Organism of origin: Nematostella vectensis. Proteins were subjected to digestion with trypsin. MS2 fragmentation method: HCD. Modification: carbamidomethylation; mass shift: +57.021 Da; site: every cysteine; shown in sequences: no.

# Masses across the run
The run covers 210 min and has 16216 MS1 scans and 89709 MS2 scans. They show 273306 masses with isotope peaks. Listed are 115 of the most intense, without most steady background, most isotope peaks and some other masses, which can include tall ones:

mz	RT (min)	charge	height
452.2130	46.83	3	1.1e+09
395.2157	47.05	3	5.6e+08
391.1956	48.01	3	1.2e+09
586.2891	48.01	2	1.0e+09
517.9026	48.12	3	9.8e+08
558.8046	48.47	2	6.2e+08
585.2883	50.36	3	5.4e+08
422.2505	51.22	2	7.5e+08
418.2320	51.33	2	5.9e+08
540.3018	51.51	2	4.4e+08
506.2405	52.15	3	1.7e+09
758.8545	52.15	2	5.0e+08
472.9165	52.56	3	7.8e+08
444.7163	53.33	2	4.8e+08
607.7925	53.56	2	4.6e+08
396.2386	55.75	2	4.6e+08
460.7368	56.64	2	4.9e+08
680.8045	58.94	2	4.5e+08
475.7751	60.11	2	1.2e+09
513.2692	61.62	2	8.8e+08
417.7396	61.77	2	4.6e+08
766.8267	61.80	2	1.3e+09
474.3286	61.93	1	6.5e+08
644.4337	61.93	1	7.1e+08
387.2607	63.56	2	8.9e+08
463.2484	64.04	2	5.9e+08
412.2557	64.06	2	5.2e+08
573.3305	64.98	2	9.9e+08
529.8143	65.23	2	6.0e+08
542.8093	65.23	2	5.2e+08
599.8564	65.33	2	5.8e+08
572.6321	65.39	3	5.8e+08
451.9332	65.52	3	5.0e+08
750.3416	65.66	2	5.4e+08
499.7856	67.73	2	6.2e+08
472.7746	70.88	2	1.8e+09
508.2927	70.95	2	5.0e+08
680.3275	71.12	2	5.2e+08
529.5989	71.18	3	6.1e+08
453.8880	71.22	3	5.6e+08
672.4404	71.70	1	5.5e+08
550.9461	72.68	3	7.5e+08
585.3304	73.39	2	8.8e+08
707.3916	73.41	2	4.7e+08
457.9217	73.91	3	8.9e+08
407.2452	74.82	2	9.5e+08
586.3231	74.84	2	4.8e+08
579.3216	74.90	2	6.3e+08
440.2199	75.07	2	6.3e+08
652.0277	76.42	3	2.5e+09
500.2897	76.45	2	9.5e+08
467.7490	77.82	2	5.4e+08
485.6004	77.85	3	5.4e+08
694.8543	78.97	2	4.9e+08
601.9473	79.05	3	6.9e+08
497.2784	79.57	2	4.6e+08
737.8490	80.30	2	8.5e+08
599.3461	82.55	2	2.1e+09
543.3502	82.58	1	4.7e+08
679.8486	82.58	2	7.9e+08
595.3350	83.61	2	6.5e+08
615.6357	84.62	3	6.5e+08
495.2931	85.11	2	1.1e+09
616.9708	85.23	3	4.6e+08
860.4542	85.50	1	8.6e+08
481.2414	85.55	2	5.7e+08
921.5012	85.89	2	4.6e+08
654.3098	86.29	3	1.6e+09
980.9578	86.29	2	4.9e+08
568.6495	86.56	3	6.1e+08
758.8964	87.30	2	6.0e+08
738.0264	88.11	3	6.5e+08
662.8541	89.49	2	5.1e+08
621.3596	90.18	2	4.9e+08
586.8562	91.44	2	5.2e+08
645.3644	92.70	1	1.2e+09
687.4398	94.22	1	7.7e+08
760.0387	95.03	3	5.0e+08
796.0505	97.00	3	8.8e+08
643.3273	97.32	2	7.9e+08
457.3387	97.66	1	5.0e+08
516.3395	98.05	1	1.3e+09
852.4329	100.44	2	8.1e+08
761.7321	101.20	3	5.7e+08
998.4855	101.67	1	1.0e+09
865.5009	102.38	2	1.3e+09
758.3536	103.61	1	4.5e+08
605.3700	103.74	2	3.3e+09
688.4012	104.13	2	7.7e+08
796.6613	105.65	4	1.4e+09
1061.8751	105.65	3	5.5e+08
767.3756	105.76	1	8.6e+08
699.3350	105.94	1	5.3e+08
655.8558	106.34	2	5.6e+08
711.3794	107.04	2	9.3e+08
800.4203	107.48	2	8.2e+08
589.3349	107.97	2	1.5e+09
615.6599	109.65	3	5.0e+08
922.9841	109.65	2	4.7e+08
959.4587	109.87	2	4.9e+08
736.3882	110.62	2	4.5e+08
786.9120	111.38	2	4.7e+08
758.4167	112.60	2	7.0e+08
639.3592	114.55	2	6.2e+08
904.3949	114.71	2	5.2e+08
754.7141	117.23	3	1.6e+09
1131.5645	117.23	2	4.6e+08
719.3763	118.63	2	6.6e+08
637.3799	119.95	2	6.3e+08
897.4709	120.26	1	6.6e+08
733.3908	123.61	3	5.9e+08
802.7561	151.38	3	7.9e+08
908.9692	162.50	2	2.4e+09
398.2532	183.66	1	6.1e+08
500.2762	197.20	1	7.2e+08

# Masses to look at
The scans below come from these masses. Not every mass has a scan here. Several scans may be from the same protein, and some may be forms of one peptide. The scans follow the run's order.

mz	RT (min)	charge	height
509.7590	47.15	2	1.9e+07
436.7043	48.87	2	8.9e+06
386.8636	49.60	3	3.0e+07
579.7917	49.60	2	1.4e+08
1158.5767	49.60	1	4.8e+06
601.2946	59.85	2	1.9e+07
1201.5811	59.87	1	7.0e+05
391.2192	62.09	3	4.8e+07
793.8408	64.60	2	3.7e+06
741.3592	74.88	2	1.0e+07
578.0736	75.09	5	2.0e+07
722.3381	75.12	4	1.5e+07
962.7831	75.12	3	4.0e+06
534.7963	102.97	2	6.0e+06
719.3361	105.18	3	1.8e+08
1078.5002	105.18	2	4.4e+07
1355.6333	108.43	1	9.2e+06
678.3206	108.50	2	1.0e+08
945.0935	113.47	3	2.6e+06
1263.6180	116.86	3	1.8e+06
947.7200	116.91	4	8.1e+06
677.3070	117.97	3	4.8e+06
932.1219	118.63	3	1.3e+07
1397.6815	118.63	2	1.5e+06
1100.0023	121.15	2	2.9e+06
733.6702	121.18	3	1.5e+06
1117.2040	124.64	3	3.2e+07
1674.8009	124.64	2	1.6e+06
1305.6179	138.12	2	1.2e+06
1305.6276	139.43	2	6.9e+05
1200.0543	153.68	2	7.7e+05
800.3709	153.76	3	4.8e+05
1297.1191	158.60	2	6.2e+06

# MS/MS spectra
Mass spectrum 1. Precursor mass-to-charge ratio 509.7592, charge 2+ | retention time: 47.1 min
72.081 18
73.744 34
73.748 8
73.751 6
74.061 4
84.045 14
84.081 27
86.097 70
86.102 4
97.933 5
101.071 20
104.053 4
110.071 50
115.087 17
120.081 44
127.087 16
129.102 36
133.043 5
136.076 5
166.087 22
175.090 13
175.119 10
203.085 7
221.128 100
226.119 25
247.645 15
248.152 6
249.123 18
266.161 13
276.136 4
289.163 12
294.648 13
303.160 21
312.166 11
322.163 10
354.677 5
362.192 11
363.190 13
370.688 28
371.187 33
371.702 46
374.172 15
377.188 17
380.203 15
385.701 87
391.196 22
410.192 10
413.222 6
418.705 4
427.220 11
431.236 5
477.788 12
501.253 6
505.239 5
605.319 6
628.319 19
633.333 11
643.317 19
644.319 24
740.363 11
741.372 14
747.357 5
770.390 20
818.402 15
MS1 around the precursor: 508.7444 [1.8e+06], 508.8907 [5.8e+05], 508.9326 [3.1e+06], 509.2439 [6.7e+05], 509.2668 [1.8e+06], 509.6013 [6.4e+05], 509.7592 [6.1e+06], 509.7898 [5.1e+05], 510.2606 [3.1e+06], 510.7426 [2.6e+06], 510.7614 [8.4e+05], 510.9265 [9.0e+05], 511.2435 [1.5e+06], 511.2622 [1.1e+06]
Candidate sequences:
- TFHKNPQF	0.99
Explained peaks: 221.128 = a2; 385.701 = y6²⁺; 110.071 = imm H; 120.081 = imm F; 84.081 = imm K-NH3; 226.119 = internal-PQ; 391.196 = y3; 166.087 = y1; 770.390 = y6; 101.071 = imm Q; 628.319 = b5; 249.123 = b2; 377.188 = y6-NH3²⁺; 374.172 = y3-NH3; 380.203 = internal-HKN; 84.045 = imm Q-NH3; 266.161 = internal-HK; 363.190 = b6²⁺; 427.220 = b7²⁺; 633.333 = y5; 501.253 = parent-NH3²⁺; 505.239 = y4; 354.677 = b6-NH3²⁺; 74.061 = a1; 418.705 = b7-NH3²⁺; 276.136 = y2-H2O

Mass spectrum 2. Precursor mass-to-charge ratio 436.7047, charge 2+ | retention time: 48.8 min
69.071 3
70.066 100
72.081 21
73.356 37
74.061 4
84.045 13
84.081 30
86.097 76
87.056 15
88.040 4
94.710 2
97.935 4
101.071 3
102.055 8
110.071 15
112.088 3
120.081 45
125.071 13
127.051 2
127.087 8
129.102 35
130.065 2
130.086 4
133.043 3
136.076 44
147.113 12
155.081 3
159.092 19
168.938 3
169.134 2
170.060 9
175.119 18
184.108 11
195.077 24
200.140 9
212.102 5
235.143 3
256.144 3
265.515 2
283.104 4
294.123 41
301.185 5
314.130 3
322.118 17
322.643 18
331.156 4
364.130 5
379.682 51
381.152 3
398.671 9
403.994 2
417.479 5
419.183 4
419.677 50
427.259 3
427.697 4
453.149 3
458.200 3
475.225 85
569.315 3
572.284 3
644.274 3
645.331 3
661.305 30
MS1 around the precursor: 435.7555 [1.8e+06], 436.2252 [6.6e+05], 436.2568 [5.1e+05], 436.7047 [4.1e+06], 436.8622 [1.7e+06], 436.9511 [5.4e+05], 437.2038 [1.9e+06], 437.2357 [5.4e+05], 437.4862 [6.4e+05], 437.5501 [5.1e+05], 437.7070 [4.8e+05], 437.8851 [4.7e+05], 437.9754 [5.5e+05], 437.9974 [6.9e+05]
Candidate sequences:
- NPWGNER	0.50
Explained peaks: 70.066 = imm P; 475.225 = y4; 379.682 = y6²⁺; 661.305 = y5; 195.077 = b2-NH3; 159.092 = imm W; 175.119 = y1; 322.643 = y5-NH3²⁺; 87.056 = a1; 84.045 = imm E-H2O; 184.108 = a2; 102.055 = imm E; 212.102 = b2; 331.156 = y5²⁺; 427.697 = parent-H2O²⁺; 644.274 = y5-NH3; 112.088 = imm R-NH3; 458.200 = y4-NH3; 381.152 = b3-NH3

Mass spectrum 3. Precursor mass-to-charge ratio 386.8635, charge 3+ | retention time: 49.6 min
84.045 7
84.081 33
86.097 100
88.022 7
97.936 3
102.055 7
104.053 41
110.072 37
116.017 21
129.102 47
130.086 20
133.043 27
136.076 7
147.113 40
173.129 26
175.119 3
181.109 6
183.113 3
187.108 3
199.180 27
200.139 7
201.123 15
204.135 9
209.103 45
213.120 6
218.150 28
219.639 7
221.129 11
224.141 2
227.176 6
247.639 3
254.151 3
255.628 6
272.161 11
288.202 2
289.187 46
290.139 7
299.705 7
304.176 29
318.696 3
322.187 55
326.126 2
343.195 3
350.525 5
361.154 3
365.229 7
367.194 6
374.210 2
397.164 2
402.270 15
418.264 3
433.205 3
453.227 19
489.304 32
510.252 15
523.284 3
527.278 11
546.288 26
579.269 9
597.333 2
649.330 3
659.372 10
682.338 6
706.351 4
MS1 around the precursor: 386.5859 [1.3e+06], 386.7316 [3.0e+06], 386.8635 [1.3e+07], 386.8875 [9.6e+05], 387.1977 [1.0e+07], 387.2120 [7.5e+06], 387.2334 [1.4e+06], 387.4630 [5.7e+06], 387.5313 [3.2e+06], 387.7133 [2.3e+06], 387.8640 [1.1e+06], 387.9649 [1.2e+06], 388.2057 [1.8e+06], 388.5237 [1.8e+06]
Candidate sequences:
- HALMGCSIAAK	0.99
Explained peaks: 86.097 = imm L/I; 322.187 = b3; 129.102 = y1-H2O; 289.187 = y3; 209.103 = b2; 104.053 = imm M; 147.113 = y1; 110.072 = imm H; 84.081 = imm K-NH3; 489.304 = y5; 304.176 = b3-H2O; 218.150 = y2; 133.043 = imm C(cam); 130.086 = y1-NH3; 453.227 = b4; 201.123 = y2-NH3; 510.252 = b5; 402.270 = y4; 272.161 = y3-NH3; 200.139 = y2-H2O; 181.109 = a2; 255.628 = b5²⁺; 706.351 = y7; 649.330 = y6; 343.195 = internal-SIAA; 361.154 = internal-CSI

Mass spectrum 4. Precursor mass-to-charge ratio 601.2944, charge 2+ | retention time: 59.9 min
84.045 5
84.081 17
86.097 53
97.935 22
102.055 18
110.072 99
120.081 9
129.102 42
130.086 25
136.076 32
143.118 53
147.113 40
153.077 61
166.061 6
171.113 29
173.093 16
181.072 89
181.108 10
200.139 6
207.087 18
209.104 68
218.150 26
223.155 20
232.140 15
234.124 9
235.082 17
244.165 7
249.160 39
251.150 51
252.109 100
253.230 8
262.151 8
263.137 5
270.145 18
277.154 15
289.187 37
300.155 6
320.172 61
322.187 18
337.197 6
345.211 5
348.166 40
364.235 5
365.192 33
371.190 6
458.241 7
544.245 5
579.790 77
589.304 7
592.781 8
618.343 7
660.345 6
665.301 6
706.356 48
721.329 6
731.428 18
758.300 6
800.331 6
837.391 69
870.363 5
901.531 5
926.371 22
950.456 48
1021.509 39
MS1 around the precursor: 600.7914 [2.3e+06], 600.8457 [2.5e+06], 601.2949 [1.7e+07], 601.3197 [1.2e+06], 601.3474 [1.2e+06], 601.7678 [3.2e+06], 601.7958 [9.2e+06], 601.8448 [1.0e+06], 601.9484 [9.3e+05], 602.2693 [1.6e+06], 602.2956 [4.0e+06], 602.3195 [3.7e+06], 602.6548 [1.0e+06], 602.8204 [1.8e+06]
Compared with scan 3, this peptide measures about 43.01 Da heavier. Recurring here: scan 3's y1, y2, y3 and y7. Shifted by that mass: scan 3's b2 to 252.109, b3 to 365.192.
Candidate sequences:
- (carb)-HALMGCSIAAK	0.90
Explained peaks: 252.109 = b2; 110.072 = imm H; 181.072 = b1; 837.391 = y8; 153.077 = a1; 86.097 = imm L/I; 706.356 = y7; 129.102 = y1-H2O; 147.113 = y1; 1021.509 = y10; 289.187 = y3; 365.192 = b3; 218.150 = y2; 130.086 = y1-NH3; 84.081 = imm K-NH3; 592.781 = parent-NH3²⁺; 337.197 = a3; 200.139 = y2-H2O

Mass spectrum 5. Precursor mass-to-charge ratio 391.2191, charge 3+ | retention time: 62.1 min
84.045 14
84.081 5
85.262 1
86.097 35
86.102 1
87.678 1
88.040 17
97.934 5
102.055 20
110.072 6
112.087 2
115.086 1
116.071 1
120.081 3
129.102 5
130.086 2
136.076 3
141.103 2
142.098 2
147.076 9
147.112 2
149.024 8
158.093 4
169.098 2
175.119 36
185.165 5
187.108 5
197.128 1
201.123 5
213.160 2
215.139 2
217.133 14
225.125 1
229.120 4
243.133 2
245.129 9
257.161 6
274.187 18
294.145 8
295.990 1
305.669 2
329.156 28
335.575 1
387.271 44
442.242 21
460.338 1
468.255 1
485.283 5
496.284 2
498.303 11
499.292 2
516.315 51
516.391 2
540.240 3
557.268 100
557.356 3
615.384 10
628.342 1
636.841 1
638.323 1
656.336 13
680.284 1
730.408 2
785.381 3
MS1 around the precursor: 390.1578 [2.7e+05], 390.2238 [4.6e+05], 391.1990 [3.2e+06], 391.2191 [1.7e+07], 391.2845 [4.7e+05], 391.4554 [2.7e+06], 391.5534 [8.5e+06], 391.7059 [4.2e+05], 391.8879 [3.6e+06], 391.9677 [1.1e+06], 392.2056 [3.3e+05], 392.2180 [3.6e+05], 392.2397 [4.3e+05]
Candidate sequences:
- RGDLDVELVR	0.99
Explained peaks: 557.268 = b5; 516.315 = y4; 387.271 = y3; 175.119 = y1; 86.097 = imm L/I; 329.156 = b3; 442.242 = b4; 102.055 = imm E; 274.187 = y2; 88.040 = imm D; 84.045 = imm E-H2O; 656.336 = b6; 498.303 = y4-H2O; 615.384 = y5; 257.161 = y2-NH3; 201.123 = internal-DL-CO; 185.165 = internal-LV-CO; 158.093 = y1-NH3; 229.120 = internal-DL; 785.381 = b7; 540.240 = b5-NH3; 243.133 = internal-EL; 213.160 = internal-LV; 215.139 = internal-EL-CO; 499.292 = y4-NH3; 112.087 = imm R-NH3; 730.408 = y6; 628.342 = a6; 225.125 = internal-EL-H2O; 638.323 = b6-H2O

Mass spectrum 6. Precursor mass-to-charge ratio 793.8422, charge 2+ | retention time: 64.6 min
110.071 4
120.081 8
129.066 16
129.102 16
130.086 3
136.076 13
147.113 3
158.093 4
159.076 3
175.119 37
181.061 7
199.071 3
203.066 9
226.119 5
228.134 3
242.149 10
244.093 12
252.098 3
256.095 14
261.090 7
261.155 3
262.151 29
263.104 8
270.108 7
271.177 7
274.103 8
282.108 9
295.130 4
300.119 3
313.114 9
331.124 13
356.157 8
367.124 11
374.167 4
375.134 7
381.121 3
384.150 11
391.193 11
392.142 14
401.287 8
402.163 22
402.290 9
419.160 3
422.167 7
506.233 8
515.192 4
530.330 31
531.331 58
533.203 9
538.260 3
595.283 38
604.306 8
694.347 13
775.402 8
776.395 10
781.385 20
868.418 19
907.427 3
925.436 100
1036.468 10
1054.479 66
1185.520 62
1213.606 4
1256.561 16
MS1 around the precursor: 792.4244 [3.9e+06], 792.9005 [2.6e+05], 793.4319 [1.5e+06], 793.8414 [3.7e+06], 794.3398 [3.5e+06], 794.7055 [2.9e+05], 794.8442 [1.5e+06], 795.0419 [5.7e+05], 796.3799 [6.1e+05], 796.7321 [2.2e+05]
Candidate sequences:
- GADSAMEGSSVGFESR	0.99
Explained peaks: 925.436 = y9; 1054.479 = y10; 1185.520 = y11; 595.283 = y5; 175.119 = y1; 262.151 = y2; 402.163 = b5; 781.385 = y7; 868.418 = y8; 129.066 = b2; 1256.561 = y12; 256.095 = internal-ADS-H2O; 331.124 = b4; 694.347 = y6; 244.093 = b3; 384.150 = b5-H2O; 391.193 = y3; 1036.468 = y10-H2O; 203.066 = internal-DS; 533.203 = b6; 313.114 = b4-H2O; 274.103 = internal-ADS; 120.081 = imm F; 261.090 = internal-ME; 374.167 = y3-NH3; 515.192 = b6-H2O; 158.093 = y1-NH3; 159.076 = internal-SA; 419.160 = internal-SAME; 907.427 = y9-H2O; 538.260 = y4

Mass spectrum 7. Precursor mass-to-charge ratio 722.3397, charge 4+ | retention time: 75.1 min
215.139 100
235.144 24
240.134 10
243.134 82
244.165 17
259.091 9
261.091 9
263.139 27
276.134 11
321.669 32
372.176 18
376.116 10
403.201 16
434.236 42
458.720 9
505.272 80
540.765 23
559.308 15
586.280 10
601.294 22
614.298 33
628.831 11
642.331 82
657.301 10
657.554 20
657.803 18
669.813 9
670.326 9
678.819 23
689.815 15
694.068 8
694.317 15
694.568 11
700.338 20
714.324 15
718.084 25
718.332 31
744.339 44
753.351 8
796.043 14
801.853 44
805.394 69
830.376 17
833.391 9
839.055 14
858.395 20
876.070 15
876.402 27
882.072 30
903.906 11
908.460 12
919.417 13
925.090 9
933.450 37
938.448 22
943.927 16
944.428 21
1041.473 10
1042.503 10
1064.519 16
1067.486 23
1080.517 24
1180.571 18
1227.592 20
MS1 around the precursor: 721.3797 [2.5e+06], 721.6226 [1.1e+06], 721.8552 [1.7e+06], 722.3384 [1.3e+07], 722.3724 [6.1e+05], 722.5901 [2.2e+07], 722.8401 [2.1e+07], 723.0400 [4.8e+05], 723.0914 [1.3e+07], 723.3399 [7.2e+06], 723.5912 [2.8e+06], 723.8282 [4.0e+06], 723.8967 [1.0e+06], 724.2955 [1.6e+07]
Candidate sequences:
- LEEEKDKQGNLDMEFFQYHASTAR	0.99
Explained peaks: 215.139 = a2; 243.134 = b2; 642.331 = y6; 505.272 = y5; 805.394 = y7; 744.339 = b6; 801.853 = y13²⁺; 434.236 = y4; 933.450 = y8; 614.298 = y10²⁺; 321.669 = y6²⁺; 718.332 = parent-NH3⁴⁺ M+1; 882.072 = y22³⁺; 718.084 = parent-NH3⁴⁺; 1080.517 = y9; 678.819 = y11²⁺; 540.765 = y9²⁺; 944.428 = y16²⁺ M+1; 700.338 = b12²⁺; 858.395 = y14²⁺; 1227.592 = y10; 372.176 = b3; 830.376 = b14²⁺; 403.201 = y7²⁺; 943.927 = y16²⁺; 694.317 = y23⁴⁺ M+1; 839.055 = y21³⁺; 796.043 = y20³⁺; 276.134 = internal-FQ; 694.568 = y23⁴⁺ M+2; 903.906 = b15²⁺; 1041.473 = b17²⁺; 586.280 = b10²⁺; 376.116 = internal-DME; 925.090 = y23³⁺; 261.091 = internal-ME; 458.720 = y8-NH3²⁺; 669.813 = y11-H2O²⁺; 259.091 = internal-EE; 694.068 = y23⁴⁺; 753.351 = y19³⁺

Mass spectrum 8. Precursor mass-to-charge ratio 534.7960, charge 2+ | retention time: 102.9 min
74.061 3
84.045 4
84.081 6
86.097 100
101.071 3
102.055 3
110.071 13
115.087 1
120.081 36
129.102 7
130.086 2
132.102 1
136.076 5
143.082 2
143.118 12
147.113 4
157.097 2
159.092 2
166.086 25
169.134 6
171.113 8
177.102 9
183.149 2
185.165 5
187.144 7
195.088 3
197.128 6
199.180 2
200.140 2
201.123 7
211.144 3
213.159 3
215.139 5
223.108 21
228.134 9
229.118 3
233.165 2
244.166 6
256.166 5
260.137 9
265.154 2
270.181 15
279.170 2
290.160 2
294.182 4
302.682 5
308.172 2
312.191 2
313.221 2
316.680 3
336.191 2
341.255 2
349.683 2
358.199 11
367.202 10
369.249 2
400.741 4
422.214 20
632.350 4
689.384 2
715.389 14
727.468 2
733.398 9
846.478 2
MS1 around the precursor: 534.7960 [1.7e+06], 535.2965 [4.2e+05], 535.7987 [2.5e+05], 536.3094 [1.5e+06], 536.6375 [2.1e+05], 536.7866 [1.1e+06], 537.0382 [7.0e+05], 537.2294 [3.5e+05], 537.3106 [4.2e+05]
Candidate sequences:
- HGINPLTIGF	0.99
Explained peaks: 86.097 = imm L/I; 120.081 = imm F; 166.086 = y1; 223.108 = y2; 422.214 = b4; 715.389 = b7-H2O; 110.071 = imm H; 143.118 = internal-GI-CO; 358.199 = b7-H2O²⁺; 367.202 = b7²⁺; 260.137 = b5²⁺; 228.134 = internal-IN; 733.398 = b7; 171.113 = internal-GI; 187.144 = internal-LT-CO; 197.128 = internal-LT-H2O; 215.139 = internal-LT; 632.350 = b6; 294.182 = internal-PLT-H2O; 74.061 = imm T; 316.680 = b6²⁺; 211.144 = internal-PL; 195.088 = b2; 308.172 = b3; 336.191 = y3; 846.478 = b8; 183.149 = internal-PL-CO; 312.191 = internal-PLT; 200.140 = internal-IN-CO; 290.160 = b3-H2O

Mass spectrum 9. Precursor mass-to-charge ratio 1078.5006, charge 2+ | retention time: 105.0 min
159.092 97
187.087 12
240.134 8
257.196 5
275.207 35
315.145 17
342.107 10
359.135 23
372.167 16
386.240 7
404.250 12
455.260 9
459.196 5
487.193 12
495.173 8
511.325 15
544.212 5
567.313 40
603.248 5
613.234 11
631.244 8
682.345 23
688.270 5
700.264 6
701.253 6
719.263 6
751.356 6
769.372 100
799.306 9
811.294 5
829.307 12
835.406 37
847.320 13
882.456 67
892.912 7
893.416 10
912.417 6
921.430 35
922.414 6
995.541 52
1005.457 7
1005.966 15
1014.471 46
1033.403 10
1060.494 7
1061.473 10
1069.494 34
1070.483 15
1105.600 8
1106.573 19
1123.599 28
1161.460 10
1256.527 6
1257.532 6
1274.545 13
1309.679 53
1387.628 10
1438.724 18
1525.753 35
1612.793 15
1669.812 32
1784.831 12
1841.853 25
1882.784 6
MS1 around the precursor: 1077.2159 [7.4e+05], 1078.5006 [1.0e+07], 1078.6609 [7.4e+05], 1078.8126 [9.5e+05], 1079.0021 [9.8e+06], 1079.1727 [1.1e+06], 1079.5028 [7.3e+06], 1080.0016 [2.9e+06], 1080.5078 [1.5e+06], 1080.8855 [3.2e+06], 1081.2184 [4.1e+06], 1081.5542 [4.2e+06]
Candidate sequences:
- GAWGDGSSEWQLLSDYEKK	0.99
Explained peaks: 769.372 = y6; 159.092 = imm W; 882.456 = y7; 1309.679 = y10; 995.541 = y8; 1014.471 = y17²⁺; 567.313 = y4; 835.406 = y14²⁺; 275.207 = y2; 921.430 = y16²⁺; 1525.753 = y12; 1069.494 = parent-H2O²⁺; 1669.812 = y14; 1123.599 = y9; 1841.853 = y16; 682.345 = y5; 359.135 = internal-WGD; 1106.573 = y9-NH3; 1438.724 = y11; 315.145 = b3; 372.167 = b4; 1005.966 = y17-NH3²⁺; 1612.793 = y13; 847.320 = b9; 1274.545 = b12; 487.193 = b5; 404.250 = y3; 829.307 = b9-H2O; 1784.831 = y15; 613.234 = b7-H2O; 1033.403 = b10; 1161.460 = b11; 1387.628 = b13; 893.416 = y15²⁺ M+1; 631.244 = b7; 495.173 = internal-SDYE; 386.240 = y3-H2O; 892.912 = y15²⁺; 700.264 = b8-H2O; 751.356 = y6-H2O; 912.417 = y16-H2O²⁺; 1257.532 = b12-H2O M+1; 1256.527 = b12-H2O; 257.196 = y2-H2O; 459.196 = a5; 603.248 = a7; 544.212 = b6

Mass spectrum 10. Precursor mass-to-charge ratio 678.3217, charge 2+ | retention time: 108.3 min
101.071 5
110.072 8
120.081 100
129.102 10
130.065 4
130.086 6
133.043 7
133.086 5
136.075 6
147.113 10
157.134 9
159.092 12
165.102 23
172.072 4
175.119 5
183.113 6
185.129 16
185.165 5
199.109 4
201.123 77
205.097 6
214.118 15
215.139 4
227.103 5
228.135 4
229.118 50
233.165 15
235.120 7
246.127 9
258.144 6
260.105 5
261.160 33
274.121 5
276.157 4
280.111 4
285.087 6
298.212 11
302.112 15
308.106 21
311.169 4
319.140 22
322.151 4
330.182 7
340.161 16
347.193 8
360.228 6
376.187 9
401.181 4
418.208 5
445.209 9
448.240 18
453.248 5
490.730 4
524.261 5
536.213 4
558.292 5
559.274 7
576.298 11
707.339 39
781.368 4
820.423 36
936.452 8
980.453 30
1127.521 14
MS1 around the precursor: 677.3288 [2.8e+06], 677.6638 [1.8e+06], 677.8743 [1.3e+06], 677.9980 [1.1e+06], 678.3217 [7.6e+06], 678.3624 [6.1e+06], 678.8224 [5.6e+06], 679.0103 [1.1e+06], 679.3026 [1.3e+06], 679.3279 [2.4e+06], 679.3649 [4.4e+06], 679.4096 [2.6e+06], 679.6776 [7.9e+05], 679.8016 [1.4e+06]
Candidate sequences:
- DLFCIMQTAEK	0.99
Explained peaks: 120.081 = imm F; 201.123 = a2; 229.118 = b2; 707.339 = y6; 820.423 = y7; 261.160 = internal-LF; 980.453 = y8; 308.106 = internal-FC; 448.240 = y4; 233.165 = internal-LF-CO; 1127.521 = y9; 576.298 = y5; 147.113 = y1; 129.102 = y1-H2O; 246.127 = internal-CI-CO; 376.187 = b3; 347.193 = y3; 133.043 = imm C(cam); 559.274 = y5-NH3; 130.086 = y1-NH3; 258.144 = y2-H2O; 558.292 = y5-H2O; 260.105 = internal-MQ; 101.071 = imm Q; 274.121 = internal-CI; 276.157 = y2; 536.213 = b4; 490.730 = y8²⁺; 280.111 = internal-FC-CO

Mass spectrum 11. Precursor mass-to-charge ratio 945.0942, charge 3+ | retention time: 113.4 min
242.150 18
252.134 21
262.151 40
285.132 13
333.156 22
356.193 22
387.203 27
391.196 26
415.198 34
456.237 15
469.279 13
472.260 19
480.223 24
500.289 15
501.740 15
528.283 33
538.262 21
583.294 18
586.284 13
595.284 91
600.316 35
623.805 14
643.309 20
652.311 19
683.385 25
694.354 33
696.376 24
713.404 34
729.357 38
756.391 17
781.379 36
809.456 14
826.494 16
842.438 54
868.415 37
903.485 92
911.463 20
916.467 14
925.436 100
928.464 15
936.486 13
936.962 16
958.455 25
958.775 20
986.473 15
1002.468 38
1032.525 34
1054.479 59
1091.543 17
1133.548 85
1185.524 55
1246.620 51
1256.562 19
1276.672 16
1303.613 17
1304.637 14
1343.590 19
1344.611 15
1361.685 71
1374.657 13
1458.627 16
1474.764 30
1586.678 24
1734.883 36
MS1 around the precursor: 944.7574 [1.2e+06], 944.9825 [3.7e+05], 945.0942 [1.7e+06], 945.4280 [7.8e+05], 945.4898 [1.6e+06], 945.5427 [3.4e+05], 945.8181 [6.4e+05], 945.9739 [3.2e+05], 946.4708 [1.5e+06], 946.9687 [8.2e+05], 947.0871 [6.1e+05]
Candidate sequences:
- HFTTLEICMLGADSAMEGSSVGFESR picked at isotope +1	0.99
Explained peaks: 925.436 = y9; 595.284 = y5; 1054.479 = y10; 1185.524 = y11; 842.438 = b7; 262.151 = y2; 729.357 = b6; 1002.468 = b8; 868.415 = y8; 781.379 = y7; 600.316 = b5; 694.354 = y6; 391.196 = y3; 1586.678 = y16; 538.262 = y4; 643.309 = b11-H2O²⁺; 1256.562 = y12; 652.311 = b11²⁺; 1343.590 = y13; 242.150 = internal-LGA; 1303.613 = b11; 1458.627 = y14; 501.740 = b8²⁺; 623.805 = b10²⁺; 1374.657 = b12; 285.132 = b2

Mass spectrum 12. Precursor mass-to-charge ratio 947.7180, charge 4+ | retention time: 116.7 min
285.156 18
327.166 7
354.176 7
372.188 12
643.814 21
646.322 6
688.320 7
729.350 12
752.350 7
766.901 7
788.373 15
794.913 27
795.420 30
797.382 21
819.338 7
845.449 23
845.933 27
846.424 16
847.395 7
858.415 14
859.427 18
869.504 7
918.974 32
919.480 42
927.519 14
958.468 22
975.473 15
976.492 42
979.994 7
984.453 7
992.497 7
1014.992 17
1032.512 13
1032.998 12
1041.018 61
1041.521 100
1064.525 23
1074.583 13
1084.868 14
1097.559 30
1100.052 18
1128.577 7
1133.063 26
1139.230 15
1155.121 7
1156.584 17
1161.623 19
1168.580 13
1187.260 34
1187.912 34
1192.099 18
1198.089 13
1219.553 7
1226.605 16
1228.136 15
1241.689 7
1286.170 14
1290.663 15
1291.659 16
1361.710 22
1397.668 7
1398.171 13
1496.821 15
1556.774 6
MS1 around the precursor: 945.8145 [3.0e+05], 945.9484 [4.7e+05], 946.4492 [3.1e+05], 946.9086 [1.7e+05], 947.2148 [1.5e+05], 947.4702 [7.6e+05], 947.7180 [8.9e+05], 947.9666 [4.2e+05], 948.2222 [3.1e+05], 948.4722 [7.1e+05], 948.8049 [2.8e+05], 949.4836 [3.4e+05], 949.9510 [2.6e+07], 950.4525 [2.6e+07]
Candidate sequences:
- LNGSYESLKGGQTGEALEDFTGGLAESFDLNKNVPK picked at isotope +2	0.80
- LNGSYESLKGGQ(deam)TGEALEDFTGGLAESFDLNKNVPK picked at isotope +1	0.10
The extra dalton could be deamidation or an isotope peak.
Explained peaks, taking the likeliest candidate: 1041.521 = y30³⁺; 1041.018 = y19²⁺; 919.480 = y17²⁺ M+1; 976.492 = y18²⁺; 918.974 = y17²⁺; 795.420 = y15²⁺ M+1; 1097.559 = y20²⁺; 794.913 = y15²⁺; 1133.063 = y21²⁺; 845.449 = y16²⁺; 1361.710 = y12; 1161.623 = y10; 285.156 = b3; 1291.659 = y11 M+1; 975.473 = b19²⁺; 1290.663 = y11; 788.373 = b16-NH3²⁺; 927.519 = y8; 1398.171 = y27²⁺ M+1; 1074.583 = y9; 1032.512 = b10-NH3; 372.188 = b4; 752.350 = b15-H2O²⁺; 688.320 = b14-NH3²⁺; 354.176 = b4-H2O; 1397.668 = y27²⁺; 992.497 = b9; 847.395 = b8-NH3

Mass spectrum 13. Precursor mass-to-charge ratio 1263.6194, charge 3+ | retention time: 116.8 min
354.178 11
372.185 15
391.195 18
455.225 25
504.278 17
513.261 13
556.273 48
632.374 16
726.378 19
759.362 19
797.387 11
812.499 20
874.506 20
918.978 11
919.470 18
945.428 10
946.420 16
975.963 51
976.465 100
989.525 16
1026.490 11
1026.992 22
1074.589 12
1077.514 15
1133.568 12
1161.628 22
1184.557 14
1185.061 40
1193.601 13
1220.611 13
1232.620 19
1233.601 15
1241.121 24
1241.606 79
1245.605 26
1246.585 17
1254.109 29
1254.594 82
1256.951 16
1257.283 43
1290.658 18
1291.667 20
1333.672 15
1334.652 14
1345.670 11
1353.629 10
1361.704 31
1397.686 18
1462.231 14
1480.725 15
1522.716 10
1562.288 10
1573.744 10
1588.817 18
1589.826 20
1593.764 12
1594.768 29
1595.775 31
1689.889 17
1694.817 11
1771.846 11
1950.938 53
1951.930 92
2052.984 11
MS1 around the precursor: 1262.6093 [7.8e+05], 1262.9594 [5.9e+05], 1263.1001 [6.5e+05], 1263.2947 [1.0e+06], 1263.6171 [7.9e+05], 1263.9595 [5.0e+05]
Candidate sequences:
- LNGSYESLKGGQ(deam)TGEALEDFTGGLAESFDLNKNVPK picked at isotope +2	0.50
- LNGSYESLKGGQTGEALEDFTGGLAESFDLNKNVPK picked at isotope +3	0.25
- LN(deam)GSYESLKGGQTGEALEDFTGGLAESFDLNKNVPK picked at isotope +2	0.10
The extra dalton could be deamidation or an isotope peak.
Explained peaks, taking the likeliest candidate: 976.465 = b19²⁺ M+1; 975.963 = b19²⁺; 1257.283 = parent-NH3³⁺; 1595.775 = b16 M+2; 1361.704 = y12; 1594.768 = b16 M+1; 1161.628 = y10; 1589.826 = y15 M+1; 1291.667 = y11 M+1; 812.499 = y7; 1588.817 = y15; 1290.658 = y11; 1689.889 = y16; 1256.951 = parent-H2O³⁺; 372.185 = b4; 1462.231 = y28²⁺; 1074.589 = y9; 1593.764 = b16; 797.387 = b16²⁺; 918.978 = y17²⁺; 354.178 = b4-H2O; 1771.846 = y34-NH3²⁺; 1522.716 = b15; 1562.288 = y30²⁺

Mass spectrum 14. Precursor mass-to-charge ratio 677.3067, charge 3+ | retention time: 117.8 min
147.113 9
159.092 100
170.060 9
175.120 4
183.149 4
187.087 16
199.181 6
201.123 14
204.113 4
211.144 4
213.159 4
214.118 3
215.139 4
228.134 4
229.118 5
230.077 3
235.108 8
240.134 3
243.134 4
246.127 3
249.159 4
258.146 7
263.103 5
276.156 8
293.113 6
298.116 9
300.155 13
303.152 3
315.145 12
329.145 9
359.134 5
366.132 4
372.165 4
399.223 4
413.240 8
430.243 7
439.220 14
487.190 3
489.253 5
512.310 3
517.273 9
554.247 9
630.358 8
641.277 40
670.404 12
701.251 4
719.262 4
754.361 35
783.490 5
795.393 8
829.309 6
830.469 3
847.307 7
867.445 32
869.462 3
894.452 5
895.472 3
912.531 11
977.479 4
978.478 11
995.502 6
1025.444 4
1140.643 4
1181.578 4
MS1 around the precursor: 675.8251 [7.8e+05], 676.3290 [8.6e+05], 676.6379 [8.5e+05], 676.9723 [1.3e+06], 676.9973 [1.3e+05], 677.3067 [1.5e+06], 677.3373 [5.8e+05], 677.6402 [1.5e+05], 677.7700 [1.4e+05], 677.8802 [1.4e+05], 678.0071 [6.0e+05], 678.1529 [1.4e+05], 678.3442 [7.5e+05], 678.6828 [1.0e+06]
Candidate sequences:
- GAWGDGSSEWQLLSDYEK picked at isotope +2	0.99
Explained peaks: 159.092 = imm W; 641.277 = y5; 754.361 = y6; 867.445 = y7; 201.123 = internal-LS; 439.220 = y3; 315.145 = b3; 978.478 = y8-NH3; 554.247 = y4; 147.113 = y1; 276.156 = y2; 258.146 = y2-H2O; 829.309 = b9-H2O; 995.502 = y8; 293.113 = internal-YE; 359.134 = internal-WGD; 489.253 = y8-H2O²⁺; 366.132 = internal-SDY; 1181.578 = y9; 372.165 = b4; 230.077 = internal-GDG; 487.190 = b5

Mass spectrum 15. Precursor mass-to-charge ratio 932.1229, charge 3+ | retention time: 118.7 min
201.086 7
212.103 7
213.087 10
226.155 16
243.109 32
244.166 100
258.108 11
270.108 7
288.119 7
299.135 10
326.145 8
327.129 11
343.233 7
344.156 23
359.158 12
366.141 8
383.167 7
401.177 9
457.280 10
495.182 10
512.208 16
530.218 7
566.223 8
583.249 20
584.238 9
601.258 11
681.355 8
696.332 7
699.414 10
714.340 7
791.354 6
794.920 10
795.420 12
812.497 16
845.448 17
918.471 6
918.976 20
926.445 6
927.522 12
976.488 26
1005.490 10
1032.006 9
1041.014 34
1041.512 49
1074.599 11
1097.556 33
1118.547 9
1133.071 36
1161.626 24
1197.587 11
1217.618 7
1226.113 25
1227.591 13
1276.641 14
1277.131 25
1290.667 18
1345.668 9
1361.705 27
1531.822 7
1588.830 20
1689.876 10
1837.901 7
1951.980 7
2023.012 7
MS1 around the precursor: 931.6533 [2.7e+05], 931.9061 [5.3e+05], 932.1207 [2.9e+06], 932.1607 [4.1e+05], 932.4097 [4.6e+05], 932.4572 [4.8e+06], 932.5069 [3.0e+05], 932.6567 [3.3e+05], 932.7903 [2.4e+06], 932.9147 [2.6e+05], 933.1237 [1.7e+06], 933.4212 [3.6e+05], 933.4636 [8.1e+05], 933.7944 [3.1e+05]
Candidate sequences:
- GGQTGEALEDFTGGLAESFDLNKNVPK	0.99
Explained peaks: 244.166 = y2; 1041.512 = y19²⁺ M+1; 1133.071 = y21²⁺; 1041.014 = y19²⁺; 1097.556 = y20²⁺; 243.109 = b3; 1361.705 = y12; 976.488 = y18²⁺; 1226.113 = y23²⁺; 1161.626 = y10; 344.156 = b4; 1588.830 = y15; 918.976 = y17²⁺; 583.249 = b7-H2O; 1290.667 = y11; 845.448 = y16²⁺; 512.208 = b6-H2O; 226.155 = y2-H2O; 812.497 = y7; 1276.641 = y24²⁺; 795.420 = y15²⁺ M+1; 927.522 = y8; 359.158 = internal-TGEA; 258.108 = internal-GEA; 1197.587 = y22²⁺; 601.258 = b7; 327.129 = b4-NH3; 1074.599 = y9; 794.920 = y15²⁺; 1689.876 = y16; 699.414 = y6; 457.280 = y4; 584.238 = b7-NH3; 1032.006 = y19-H2O²⁺; 401.177 = b5; 326.145 = b4-H2O; 681.355 = y12²⁺; 696.332 = b8-H2O; 288.119 = internal-TGE; 714.340 = b8; 201.086 = internal-EA; 270.108 = internal-TGE-H2O; 530.218 = b6; 343.233 = y3; 383.167 = b5-H2O; 1951.980 = y18; 1531.822 = y14; 926.445 = parent-NH3³⁺

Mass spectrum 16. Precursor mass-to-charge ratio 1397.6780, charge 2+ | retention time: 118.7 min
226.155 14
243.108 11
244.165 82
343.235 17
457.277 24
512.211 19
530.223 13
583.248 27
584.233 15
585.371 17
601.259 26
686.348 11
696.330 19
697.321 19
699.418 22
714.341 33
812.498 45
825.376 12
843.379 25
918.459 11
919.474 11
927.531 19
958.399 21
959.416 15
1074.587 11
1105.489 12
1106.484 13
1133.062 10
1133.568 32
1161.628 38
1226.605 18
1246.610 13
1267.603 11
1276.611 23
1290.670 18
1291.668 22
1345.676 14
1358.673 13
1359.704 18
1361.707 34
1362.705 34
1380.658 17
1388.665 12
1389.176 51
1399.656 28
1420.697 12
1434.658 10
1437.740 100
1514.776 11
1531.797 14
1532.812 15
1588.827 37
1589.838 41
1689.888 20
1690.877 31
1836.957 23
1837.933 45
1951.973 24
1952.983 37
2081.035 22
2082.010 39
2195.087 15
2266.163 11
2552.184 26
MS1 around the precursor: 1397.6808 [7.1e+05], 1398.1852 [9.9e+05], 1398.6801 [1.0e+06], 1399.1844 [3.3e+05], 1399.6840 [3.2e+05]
Same neutral mass as scan 15, at another charge and at about the same time. Shared peaks include that scan's y10, y11, y12, y14, y15, y16, y18 and y21²⁺.
Candidate sequences:
- GGQTGEALEDFTGGLAESFDLNKNVPK	0.99
Explained peaks: 244.165 = y2; 1389.176 = parent-NH3²⁺; 812.498 = y7; 1589.838 = y15 M+1; 1161.628 = y10; 1588.827 = y15; 1952.983 = y18 M+1; 1362.705 = y12 M+1; 1361.707 = y12; 714.341 = b8; 1690.877 = y16 M+1; 583.248 = b7-H2O; 601.259 = b7; 843.379 = b9; 1951.973 = y18; 457.277 = y4; 1276.611 = y24²⁺; 1836.957 = y17; 2081.035 = y19; 699.418 = y6; 1291.668 = y11 M+1; 958.399 = b10; 1689.888 = y16; 927.531 = y8; 512.211 = b6-H2O; 697.321 = b8-NH3; 696.330 = b8-H2O; 1290.670 = y11; 343.235 = y3; 585.371 = y5; 584.233 = b7-NH3; 1532.812 = y14 M+1; 1531.797 = y14; 226.155 = y2-H2O; 530.223 = b6; 1106.484 = b11 M+1; 1105.489 = b11; 1388.665 = parent-H2O²⁺; 825.376 = b9-H2O; 1267.603 = b25-NH3²⁺; 1514.776 = y14-NH3; 243.108 = b3; 1074.587 = y9; 686.348 = a8; 1133.062 = y21²⁺

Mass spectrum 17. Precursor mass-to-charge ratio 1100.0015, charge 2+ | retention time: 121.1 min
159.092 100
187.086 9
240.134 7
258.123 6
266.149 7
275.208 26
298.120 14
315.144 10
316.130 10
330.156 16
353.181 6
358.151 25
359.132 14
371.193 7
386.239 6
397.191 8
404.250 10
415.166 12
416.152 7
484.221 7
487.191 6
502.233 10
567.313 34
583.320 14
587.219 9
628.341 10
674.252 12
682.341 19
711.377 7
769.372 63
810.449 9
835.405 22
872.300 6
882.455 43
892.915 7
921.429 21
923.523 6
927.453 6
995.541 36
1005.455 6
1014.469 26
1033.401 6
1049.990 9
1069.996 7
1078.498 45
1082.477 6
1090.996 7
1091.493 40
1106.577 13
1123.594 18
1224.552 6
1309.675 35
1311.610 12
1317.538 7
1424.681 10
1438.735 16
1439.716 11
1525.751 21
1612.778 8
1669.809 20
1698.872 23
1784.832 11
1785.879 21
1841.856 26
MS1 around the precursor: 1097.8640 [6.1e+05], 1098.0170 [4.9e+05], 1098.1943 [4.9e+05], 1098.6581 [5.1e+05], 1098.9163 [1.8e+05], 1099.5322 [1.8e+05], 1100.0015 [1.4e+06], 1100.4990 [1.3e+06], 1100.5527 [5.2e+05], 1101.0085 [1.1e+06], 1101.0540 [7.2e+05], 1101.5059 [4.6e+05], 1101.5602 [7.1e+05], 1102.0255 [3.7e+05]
Against scan 9, the neutral mass is about 43.00 Da heavier. Shared peaks include that scan's y13, y14, y14²⁺, y15, y15²⁺, y16, y16²⁺ and y17²⁺. Moved by the same mass: that scan's b3 to 358.151, b6 to 587.219, b7 to 674.252, b12 to 1317.538.
Candidate sequences:
- (carb)-GAWGDGSSEWQLLSDYEKK	0.85
Explained peaks: 159.092 = imm W; 769.372 = y6; 882.455 = y7; 1091.493 = parent-NH3²⁺; 995.541 = y8; 1309.675 = y10; 567.313 = y4; 1841.856 = y16; 275.208 = y2; 1014.469 = y17²⁺; 358.151 = b3; 835.405 = y14²⁺; 1525.751 = y12; 921.429 = y16²⁺; 1669.809 = y14; 682.341 = y5; 1123.594 = y9; 330.156 = a3; 359.132 = internal-WGD; 298.120 = internal-EW-H2O; 1106.577 = y9-NH3; 674.252 = b7; 1784.832 = y15; 315.144 = internal-WQ; 404.250 = y3; 316.130 = internal-EW; 587.219 = b6; 1049.990 = y18²⁺; 1612.778 = y13; 1090.996 = parent-H2O²⁺; 1317.538 = b12; 892.915 = y15²⁺; 258.123 = internal-AW; 386.239 = y3-H2O; 1005.455 = y17-H2O²⁺

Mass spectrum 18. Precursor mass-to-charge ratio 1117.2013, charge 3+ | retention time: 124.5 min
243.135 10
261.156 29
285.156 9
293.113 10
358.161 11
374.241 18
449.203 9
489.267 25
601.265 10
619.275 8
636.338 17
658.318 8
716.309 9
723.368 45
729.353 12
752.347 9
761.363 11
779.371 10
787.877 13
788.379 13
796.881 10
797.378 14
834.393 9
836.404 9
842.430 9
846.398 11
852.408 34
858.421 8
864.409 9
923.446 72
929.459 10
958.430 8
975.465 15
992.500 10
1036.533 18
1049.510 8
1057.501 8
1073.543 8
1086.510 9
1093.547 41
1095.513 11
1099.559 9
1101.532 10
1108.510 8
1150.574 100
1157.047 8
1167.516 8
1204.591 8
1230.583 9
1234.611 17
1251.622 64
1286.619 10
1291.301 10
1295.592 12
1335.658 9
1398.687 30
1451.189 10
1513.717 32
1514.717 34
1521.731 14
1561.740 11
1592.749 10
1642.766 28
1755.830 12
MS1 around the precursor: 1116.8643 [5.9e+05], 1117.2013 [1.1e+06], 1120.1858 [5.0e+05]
Candidate sequences:
- LNGSYESLKGGQTGEALEDFTGGLAESFDLNK picked at isotope +2	0.99
Explained peaks: 1150.574 = y11; 923.446 = y8; 1251.622 = y12; 723.368 = y6; 1093.547 = y10; 1514.717 = y14 M+1; 852.408 = y7; 1513.717 = y14; 1398.687 = y13; 261.156 = y2; 1642.766 = y15; 489.267 = y4; 374.241 = y3; 1036.533 = y9; 636.338 = y5; 1234.611 = b12; 975.465 = b19²⁺; 797.378 = b16²⁺ M+1; 1521.731 = b15; 788.379 = b16-H2O²⁺ M+1; 787.877 = b16-H2O²⁺; 1755.830 = y16; 761.363 = b15²⁺; 846.398 = b8-H2O; 358.161 = internal-LED; 1592.749 = b16; 992.500 = b9; 243.135 = internal-LE; 796.881 = b16²⁺; 293.113 = internal-YE; 285.156 = b3; 1335.658 = b13; 864.409 = b8; 834.393 = y7-H2O; 1057.501 = y20²⁺

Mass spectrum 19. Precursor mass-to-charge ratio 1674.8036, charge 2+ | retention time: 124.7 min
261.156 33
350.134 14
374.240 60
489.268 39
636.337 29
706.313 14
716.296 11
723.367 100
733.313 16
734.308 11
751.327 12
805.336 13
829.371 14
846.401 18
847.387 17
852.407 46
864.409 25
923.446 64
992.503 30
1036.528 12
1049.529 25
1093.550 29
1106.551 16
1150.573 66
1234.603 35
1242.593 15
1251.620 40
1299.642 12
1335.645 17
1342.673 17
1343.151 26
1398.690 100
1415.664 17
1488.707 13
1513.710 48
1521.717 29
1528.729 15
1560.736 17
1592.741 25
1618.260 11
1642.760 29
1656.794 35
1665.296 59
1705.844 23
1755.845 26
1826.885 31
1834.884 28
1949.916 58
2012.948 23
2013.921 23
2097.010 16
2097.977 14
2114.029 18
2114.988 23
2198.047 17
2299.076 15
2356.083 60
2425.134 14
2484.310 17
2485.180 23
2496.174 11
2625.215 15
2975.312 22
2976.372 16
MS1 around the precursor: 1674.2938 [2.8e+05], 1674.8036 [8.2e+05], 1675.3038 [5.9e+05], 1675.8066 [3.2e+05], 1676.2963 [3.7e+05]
Candidate sequences:
- LNGSYESLKGGQTGEALEDFTGGLAESFDLNK picked at isotope +1	0.99
Explained peaks: 723.367 = y6; 1398.690 = y13; 1150.573 = y11; 923.446 = y8; 2356.083 = y23; 374.240 = y3; 1665.296 = parent-H2O²⁺; 1949.916 = b19; 1513.710 = y14; 852.407 = y7; 1251.620 = y12; 489.268 = y4; 1234.603 = b12; 261.156 = y2; 1826.885 = y17; 992.503 = b9; 636.337 = y5; 1642.760 = y15; 1521.717 = b15; 1093.550 = y10; 1834.884 = b18; 1755.845 = y16; 1592.741 = b16; 1049.529 = b10; 864.409 = b8; 1705.844 = b17; 2012.948 = y19; 846.401 = b8-H2O; 1335.645 = b13; 1560.736 = y30²⁺; 847.387 = b8-NH3; 1342.673 = y26²⁺; 2198.047 = b21; 733.313 = b7-H2O; 1106.551 = b11; 2976.372 = y28; 2625.215 = b26; 1242.593 = y24²⁺; 2299.076 = y22; 2425.134 = b24; 350.134 = internal-SFD; 1488.707 = y28²⁺; 1036.528 = y9; 751.327 = b7; 2496.174 = b25; 734.308 = b7-NH3

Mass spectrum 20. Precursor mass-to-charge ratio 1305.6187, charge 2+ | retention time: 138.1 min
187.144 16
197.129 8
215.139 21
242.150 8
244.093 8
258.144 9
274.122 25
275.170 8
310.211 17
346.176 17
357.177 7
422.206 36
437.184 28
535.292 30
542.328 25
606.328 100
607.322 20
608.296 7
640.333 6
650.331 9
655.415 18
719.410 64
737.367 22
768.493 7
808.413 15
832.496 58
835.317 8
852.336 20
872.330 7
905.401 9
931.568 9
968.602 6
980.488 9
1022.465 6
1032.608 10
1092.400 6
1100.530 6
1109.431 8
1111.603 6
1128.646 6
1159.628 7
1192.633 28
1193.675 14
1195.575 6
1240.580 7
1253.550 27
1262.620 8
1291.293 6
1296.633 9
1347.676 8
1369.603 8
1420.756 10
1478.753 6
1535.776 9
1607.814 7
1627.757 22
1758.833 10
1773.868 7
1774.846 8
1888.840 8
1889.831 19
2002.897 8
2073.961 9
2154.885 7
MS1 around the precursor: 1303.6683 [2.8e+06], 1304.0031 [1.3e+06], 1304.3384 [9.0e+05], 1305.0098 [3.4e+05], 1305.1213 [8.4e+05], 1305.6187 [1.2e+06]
Candidate sequences:
- ITLQDSDDDADDLCTVIIALM(ox)QK picked at isotope +1	0.98
Explained peaks: 606.328 = y5; 719.410 = y6; 832.496 = y7; 422.206 = y3; 535.292 = y4; 1192.633 = y10; 542.328 = y5-CH4SO; 274.122 = internal-LC; 215.139 = b2; 655.415 = y6-CH4SO; 310.211 = b3-H2O; 187.144 = a2; 1032.608 = y9; 1420.756 = y12; 258.144 = y2-NH3; 1535.776 = y13; 931.568 = y8; 242.150 = internal-LQ; 244.093 = internal-QD; 275.170 = y2; 197.129 = b2-H2O; 357.177 = internal-LQD; 768.493 = y7-CH4SO; 1128.646 = y10-CH4SO; 640.333 = b6-H2O

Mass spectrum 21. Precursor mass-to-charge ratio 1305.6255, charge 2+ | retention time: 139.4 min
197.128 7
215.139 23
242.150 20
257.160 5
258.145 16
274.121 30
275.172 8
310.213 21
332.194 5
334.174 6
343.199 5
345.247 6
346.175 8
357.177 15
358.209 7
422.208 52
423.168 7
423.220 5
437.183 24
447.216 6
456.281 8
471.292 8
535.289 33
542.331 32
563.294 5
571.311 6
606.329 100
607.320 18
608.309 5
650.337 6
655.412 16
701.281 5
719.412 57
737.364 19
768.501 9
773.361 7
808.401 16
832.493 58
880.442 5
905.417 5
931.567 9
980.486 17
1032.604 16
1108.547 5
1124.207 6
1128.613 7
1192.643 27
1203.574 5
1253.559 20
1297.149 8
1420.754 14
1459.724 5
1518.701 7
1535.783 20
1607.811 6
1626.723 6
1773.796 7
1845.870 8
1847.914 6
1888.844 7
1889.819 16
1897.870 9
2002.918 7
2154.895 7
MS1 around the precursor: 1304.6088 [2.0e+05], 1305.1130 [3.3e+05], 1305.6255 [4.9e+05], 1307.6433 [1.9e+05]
Candidate sequences:
- ITLQDSDDDADDLCTVIIALM(ox)QK picked at isotope +1	0.99
Explained peaks: 606.329 = y5; 832.493 = y7; 719.412 = y6; 422.208 = y3; 535.289 = y4; 542.331 = y5-CH4SO; 274.121 = internal-LC; 1192.643 = y10; 215.139 = b2; 310.213 = b3-H2O; 1535.783 = y13; 242.150 = internal-LQ; 1032.604 = y9; 655.412 = y6-CH4SO; 258.145 = y2-NH3; 357.177 = internal-LQD; 1420.754 = y12; 768.501 = y7-CH4SO; 931.567 = y8; 275.172 = y2; 471.292 = y4-CH4SO; 456.281 = b4; 773.361 = b7; 358.209 = y3-CH4SO; 197.128 = b2-H2O; 571.311 = b5; 257.160 = y2-H2O; 343.199 = internal-TLQ

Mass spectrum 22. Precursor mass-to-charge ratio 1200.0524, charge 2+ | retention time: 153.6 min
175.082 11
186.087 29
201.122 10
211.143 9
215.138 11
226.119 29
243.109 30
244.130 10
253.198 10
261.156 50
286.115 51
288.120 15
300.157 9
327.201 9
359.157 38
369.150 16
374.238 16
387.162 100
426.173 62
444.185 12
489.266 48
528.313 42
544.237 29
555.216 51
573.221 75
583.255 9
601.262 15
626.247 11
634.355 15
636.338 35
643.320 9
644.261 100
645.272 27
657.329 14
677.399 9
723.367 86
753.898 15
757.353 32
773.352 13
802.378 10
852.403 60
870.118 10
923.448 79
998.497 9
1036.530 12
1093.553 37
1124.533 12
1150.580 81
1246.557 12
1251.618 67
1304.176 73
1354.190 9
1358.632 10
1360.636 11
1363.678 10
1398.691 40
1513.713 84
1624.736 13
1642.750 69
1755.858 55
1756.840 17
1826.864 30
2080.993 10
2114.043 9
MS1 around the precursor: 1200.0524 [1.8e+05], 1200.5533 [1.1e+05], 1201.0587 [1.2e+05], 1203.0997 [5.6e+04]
Candidate sequences:
- (carb)-GGQTGEALEDFTGGLAESFDLNK	0.90
Explained peaks: 644.261 = b7; 387.162 = b4; 723.367 = y6; 1513.713 = y14; 1150.580 = y11; 923.448 = y8; 573.221 = b6; 1642.750 = y15; 1251.618 = y12; 426.173 = b5-H2O; 852.403 = y7; 1755.858 = y16; 286.115 = b3; 555.216 = b6-H2O; 261.156 = y2; 489.266 = y4; 1398.691 = y13; 359.157 = internal-TGEA; 1093.553 = y10; 636.338 = y5; 757.353 = b8; 1826.864 = y17; 186.087 = internal-GQ; 369.150 = b4-H2O; 374.238 = y3; 288.120 = internal-TGE; 1624.736 = y15-H2O; 444.185 = b5; 1036.530 = y9; 626.247 = b7-H2O; 244.130 = y2-NH3

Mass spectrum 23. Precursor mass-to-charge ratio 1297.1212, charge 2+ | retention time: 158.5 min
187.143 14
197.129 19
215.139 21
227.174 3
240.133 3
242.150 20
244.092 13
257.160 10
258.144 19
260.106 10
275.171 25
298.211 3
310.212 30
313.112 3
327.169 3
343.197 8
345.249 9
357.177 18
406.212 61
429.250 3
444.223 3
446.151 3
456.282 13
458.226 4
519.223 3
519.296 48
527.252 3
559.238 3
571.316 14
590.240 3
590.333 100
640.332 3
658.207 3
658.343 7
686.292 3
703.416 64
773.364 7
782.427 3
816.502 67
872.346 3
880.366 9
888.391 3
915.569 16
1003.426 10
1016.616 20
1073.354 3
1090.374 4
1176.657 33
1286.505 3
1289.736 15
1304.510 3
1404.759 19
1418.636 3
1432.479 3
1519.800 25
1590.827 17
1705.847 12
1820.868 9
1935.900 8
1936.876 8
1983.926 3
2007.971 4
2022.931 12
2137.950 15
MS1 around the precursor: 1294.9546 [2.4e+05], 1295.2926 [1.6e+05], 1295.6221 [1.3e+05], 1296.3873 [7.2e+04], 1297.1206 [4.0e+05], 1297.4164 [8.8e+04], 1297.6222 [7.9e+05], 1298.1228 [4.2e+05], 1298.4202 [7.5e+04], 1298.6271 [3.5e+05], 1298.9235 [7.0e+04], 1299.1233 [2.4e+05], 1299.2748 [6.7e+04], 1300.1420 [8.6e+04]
Candidate sequences:
- ITLQDSDDDADDLCTVIIALMQK	0.99
Explained peaks: 590.333 = y5; 816.502 = y7; 703.416 = y6; 406.212 = y3; 519.296 = y4; 1176.657 = y10; 310.212 = b3-H2O; 275.171 = y2; 1519.800 = y13; 215.139 = b2; 242.150 = internal-LQ; 1016.616 = y9; 197.129 = b2-H2O; 1404.759 = y12; 258.144 = y2-NH3; 357.177 = internal-LQD; 1590.827 = y14; 915.569 = y8; 1289.736 = y11; 2137.950 = y19; 187.143 = a2; 571.316 = b5; 244.092 = internal-QD; 456.282 = b4; 1705.847 = y15; 2022.931 = y18; 257.160 = y2-H2O; 260.106 = internal-MQ; 1003.426 = b9; 1820.868 = y16; 343.197 = internal-TLQ; 1935.900 = y17; 658.343 = b6; 773.364 = b7; 458.226 = internal-TLQD; 298.211 = internal-IIA; 1304.510 = b12; 888.391 = b8; 640.332 = b6-H2O; 446.151 = internal-QDSD; 1286.505 = b12-H2O; 227.174 = internal-II; 429.250 = internal-IALM

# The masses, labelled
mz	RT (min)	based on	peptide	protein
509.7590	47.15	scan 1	TFHKNPQF	Uncharacterized protein (A7S7W7)
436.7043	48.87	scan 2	NPWGNER (uncertain)	Uncharacterized protein (A7S7W7), if the peptide is right
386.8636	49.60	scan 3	HALMGCSIAAK	Uncharacterized protein (A7S7W7)
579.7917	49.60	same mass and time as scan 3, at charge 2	HALMGCSIAAK	Uncharacterized protein (A7S7W7)
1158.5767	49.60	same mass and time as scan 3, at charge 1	HALMGCSIAAK	Uncharacterized protein (A7S7W7)
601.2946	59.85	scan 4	(carb)-HALMGCSIAAK	Uncharacterized protein (A7S7W7)
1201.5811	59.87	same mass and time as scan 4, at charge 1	(carb)-HALMGCSIAAK	Uncharacterized protein (A7S7W7)
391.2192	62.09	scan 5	RGDLDVELVR	Uncharacterized protein (A7S7W7)
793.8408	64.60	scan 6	GADSAMEGSSVGFESR	Uncharacterized protein (A7S7W7)
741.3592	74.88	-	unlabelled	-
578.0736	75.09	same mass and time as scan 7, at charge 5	LEEEKDKQGNLDMEFFQYHASTAR	Uncharacterized protein (A7S7W7)
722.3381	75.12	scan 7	LEEEKDKQGNLDMEFFQYHASTAR	Uncharacterized protein (A7S7W7)
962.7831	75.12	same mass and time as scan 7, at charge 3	LEEEKDKQGNLDMEFFQYHASTAR	Uncharacterized protein (A7S7W7)
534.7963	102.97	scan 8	HGINPLTIGF	Uncharacterized protein (A7S7W7)
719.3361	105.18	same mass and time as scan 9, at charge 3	GAWGDGSSEWQLLSDYEKK	Uncharacterized protein (A7S7W7)
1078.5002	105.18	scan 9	GAWGDGSSEWQLLSDYEKK	Uncharacterized protein (A7S7W7)
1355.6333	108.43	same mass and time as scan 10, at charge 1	DLFCIMQTAEK	Uncharacterized protein (A7S7W7)
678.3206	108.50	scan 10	DLFCIMQTAEK	Uncharacterized protein (A7S7W7)
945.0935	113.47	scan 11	HFTTLEICMLGADSAMEGSSVGFESR picked at isotope +1	Uncharacterized protein (A7S7W7)
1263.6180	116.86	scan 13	LNGSYESLKGGQ(deam)TGEALEDFTGGLAESFDLNKNVPK picked at isotope +2 (uncertain)	Uncharacterized protein (A7S7W7)
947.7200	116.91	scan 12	LNGSYESLKGGQTGEALEDFTGGLAESFDLNKNVPK picked at isotope +2 (uncertain)	Uncharacterized protein (A7S7W7)
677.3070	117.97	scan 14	GAWGDGSSEWQLLSDYEK picked at isotope +2	Uncharacterized protein (A7S7W7)
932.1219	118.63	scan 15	GGQTGEALEDFTGGLAESFDLNKNVPK	Uncharacterized protein (A7S7W7)
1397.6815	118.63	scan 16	GGQTGEALEDFTGGLAESFDLNKNVPK	Uncharacterized protein (A7S7W7)
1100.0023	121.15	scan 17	(carb)-GAWGDGSSEWQLLSDYEKK	Uncharacterized protein (A7S7W7)
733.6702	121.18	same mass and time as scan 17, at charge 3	(carb)-GAWGDGSSEWQLLSDYEKK	Uncharacterized protein (A7S7W7)
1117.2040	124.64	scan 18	LNGSYESLKGGQTGEALEDFTGGLAESFDLNK picked at isotope +2	Uncharacterized protein (A7S7W7)
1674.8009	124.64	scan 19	LNGSYESLKGGQTGEALEDFTGGLAESFDLNK picked at isotope +1	Uncharacterized protein (A7S7W7)
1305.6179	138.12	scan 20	ITLQDSDDDADDLCTVIIALM(ox)QK picked at isotope +1	Uncharacterized protein (A7S7W7)
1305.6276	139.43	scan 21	ITLQDSDDDADDLCTVIIALM(ox)QK picked at isotope +1	Uncharacterized protein (A7S7W7)
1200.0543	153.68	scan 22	(carb)-GGQTGEALEDFTGGLAESFDLNK	Uncharacterized protein (A7S7W7)
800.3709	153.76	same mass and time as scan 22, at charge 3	(carb)-GGQTGEALEDFTGGLAESFDLNK	Uncharacterized protein (A7S7W7)
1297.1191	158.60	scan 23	ITLQDSDDDADDLCTVIIALMQK	Uncharacterized protein (A7S7W7)

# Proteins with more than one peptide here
- Scans 1, 3, 4, 5, 6, 7, 8, 9, 10, 11, 12, 13, 14, 15, 16, 17, 18, 19, 20, 21, 22 and 23: 15 peptides of Uncharacterized protein (NEMVEDRAFT_v1g243450, A7S7W7). These scans cover residues 160-206, 208-218, 250-259, 272-290, 312-337, 358-365, 367-389, 397-406 and 411-434 of its 678 residues. Scan 2 may belong here too.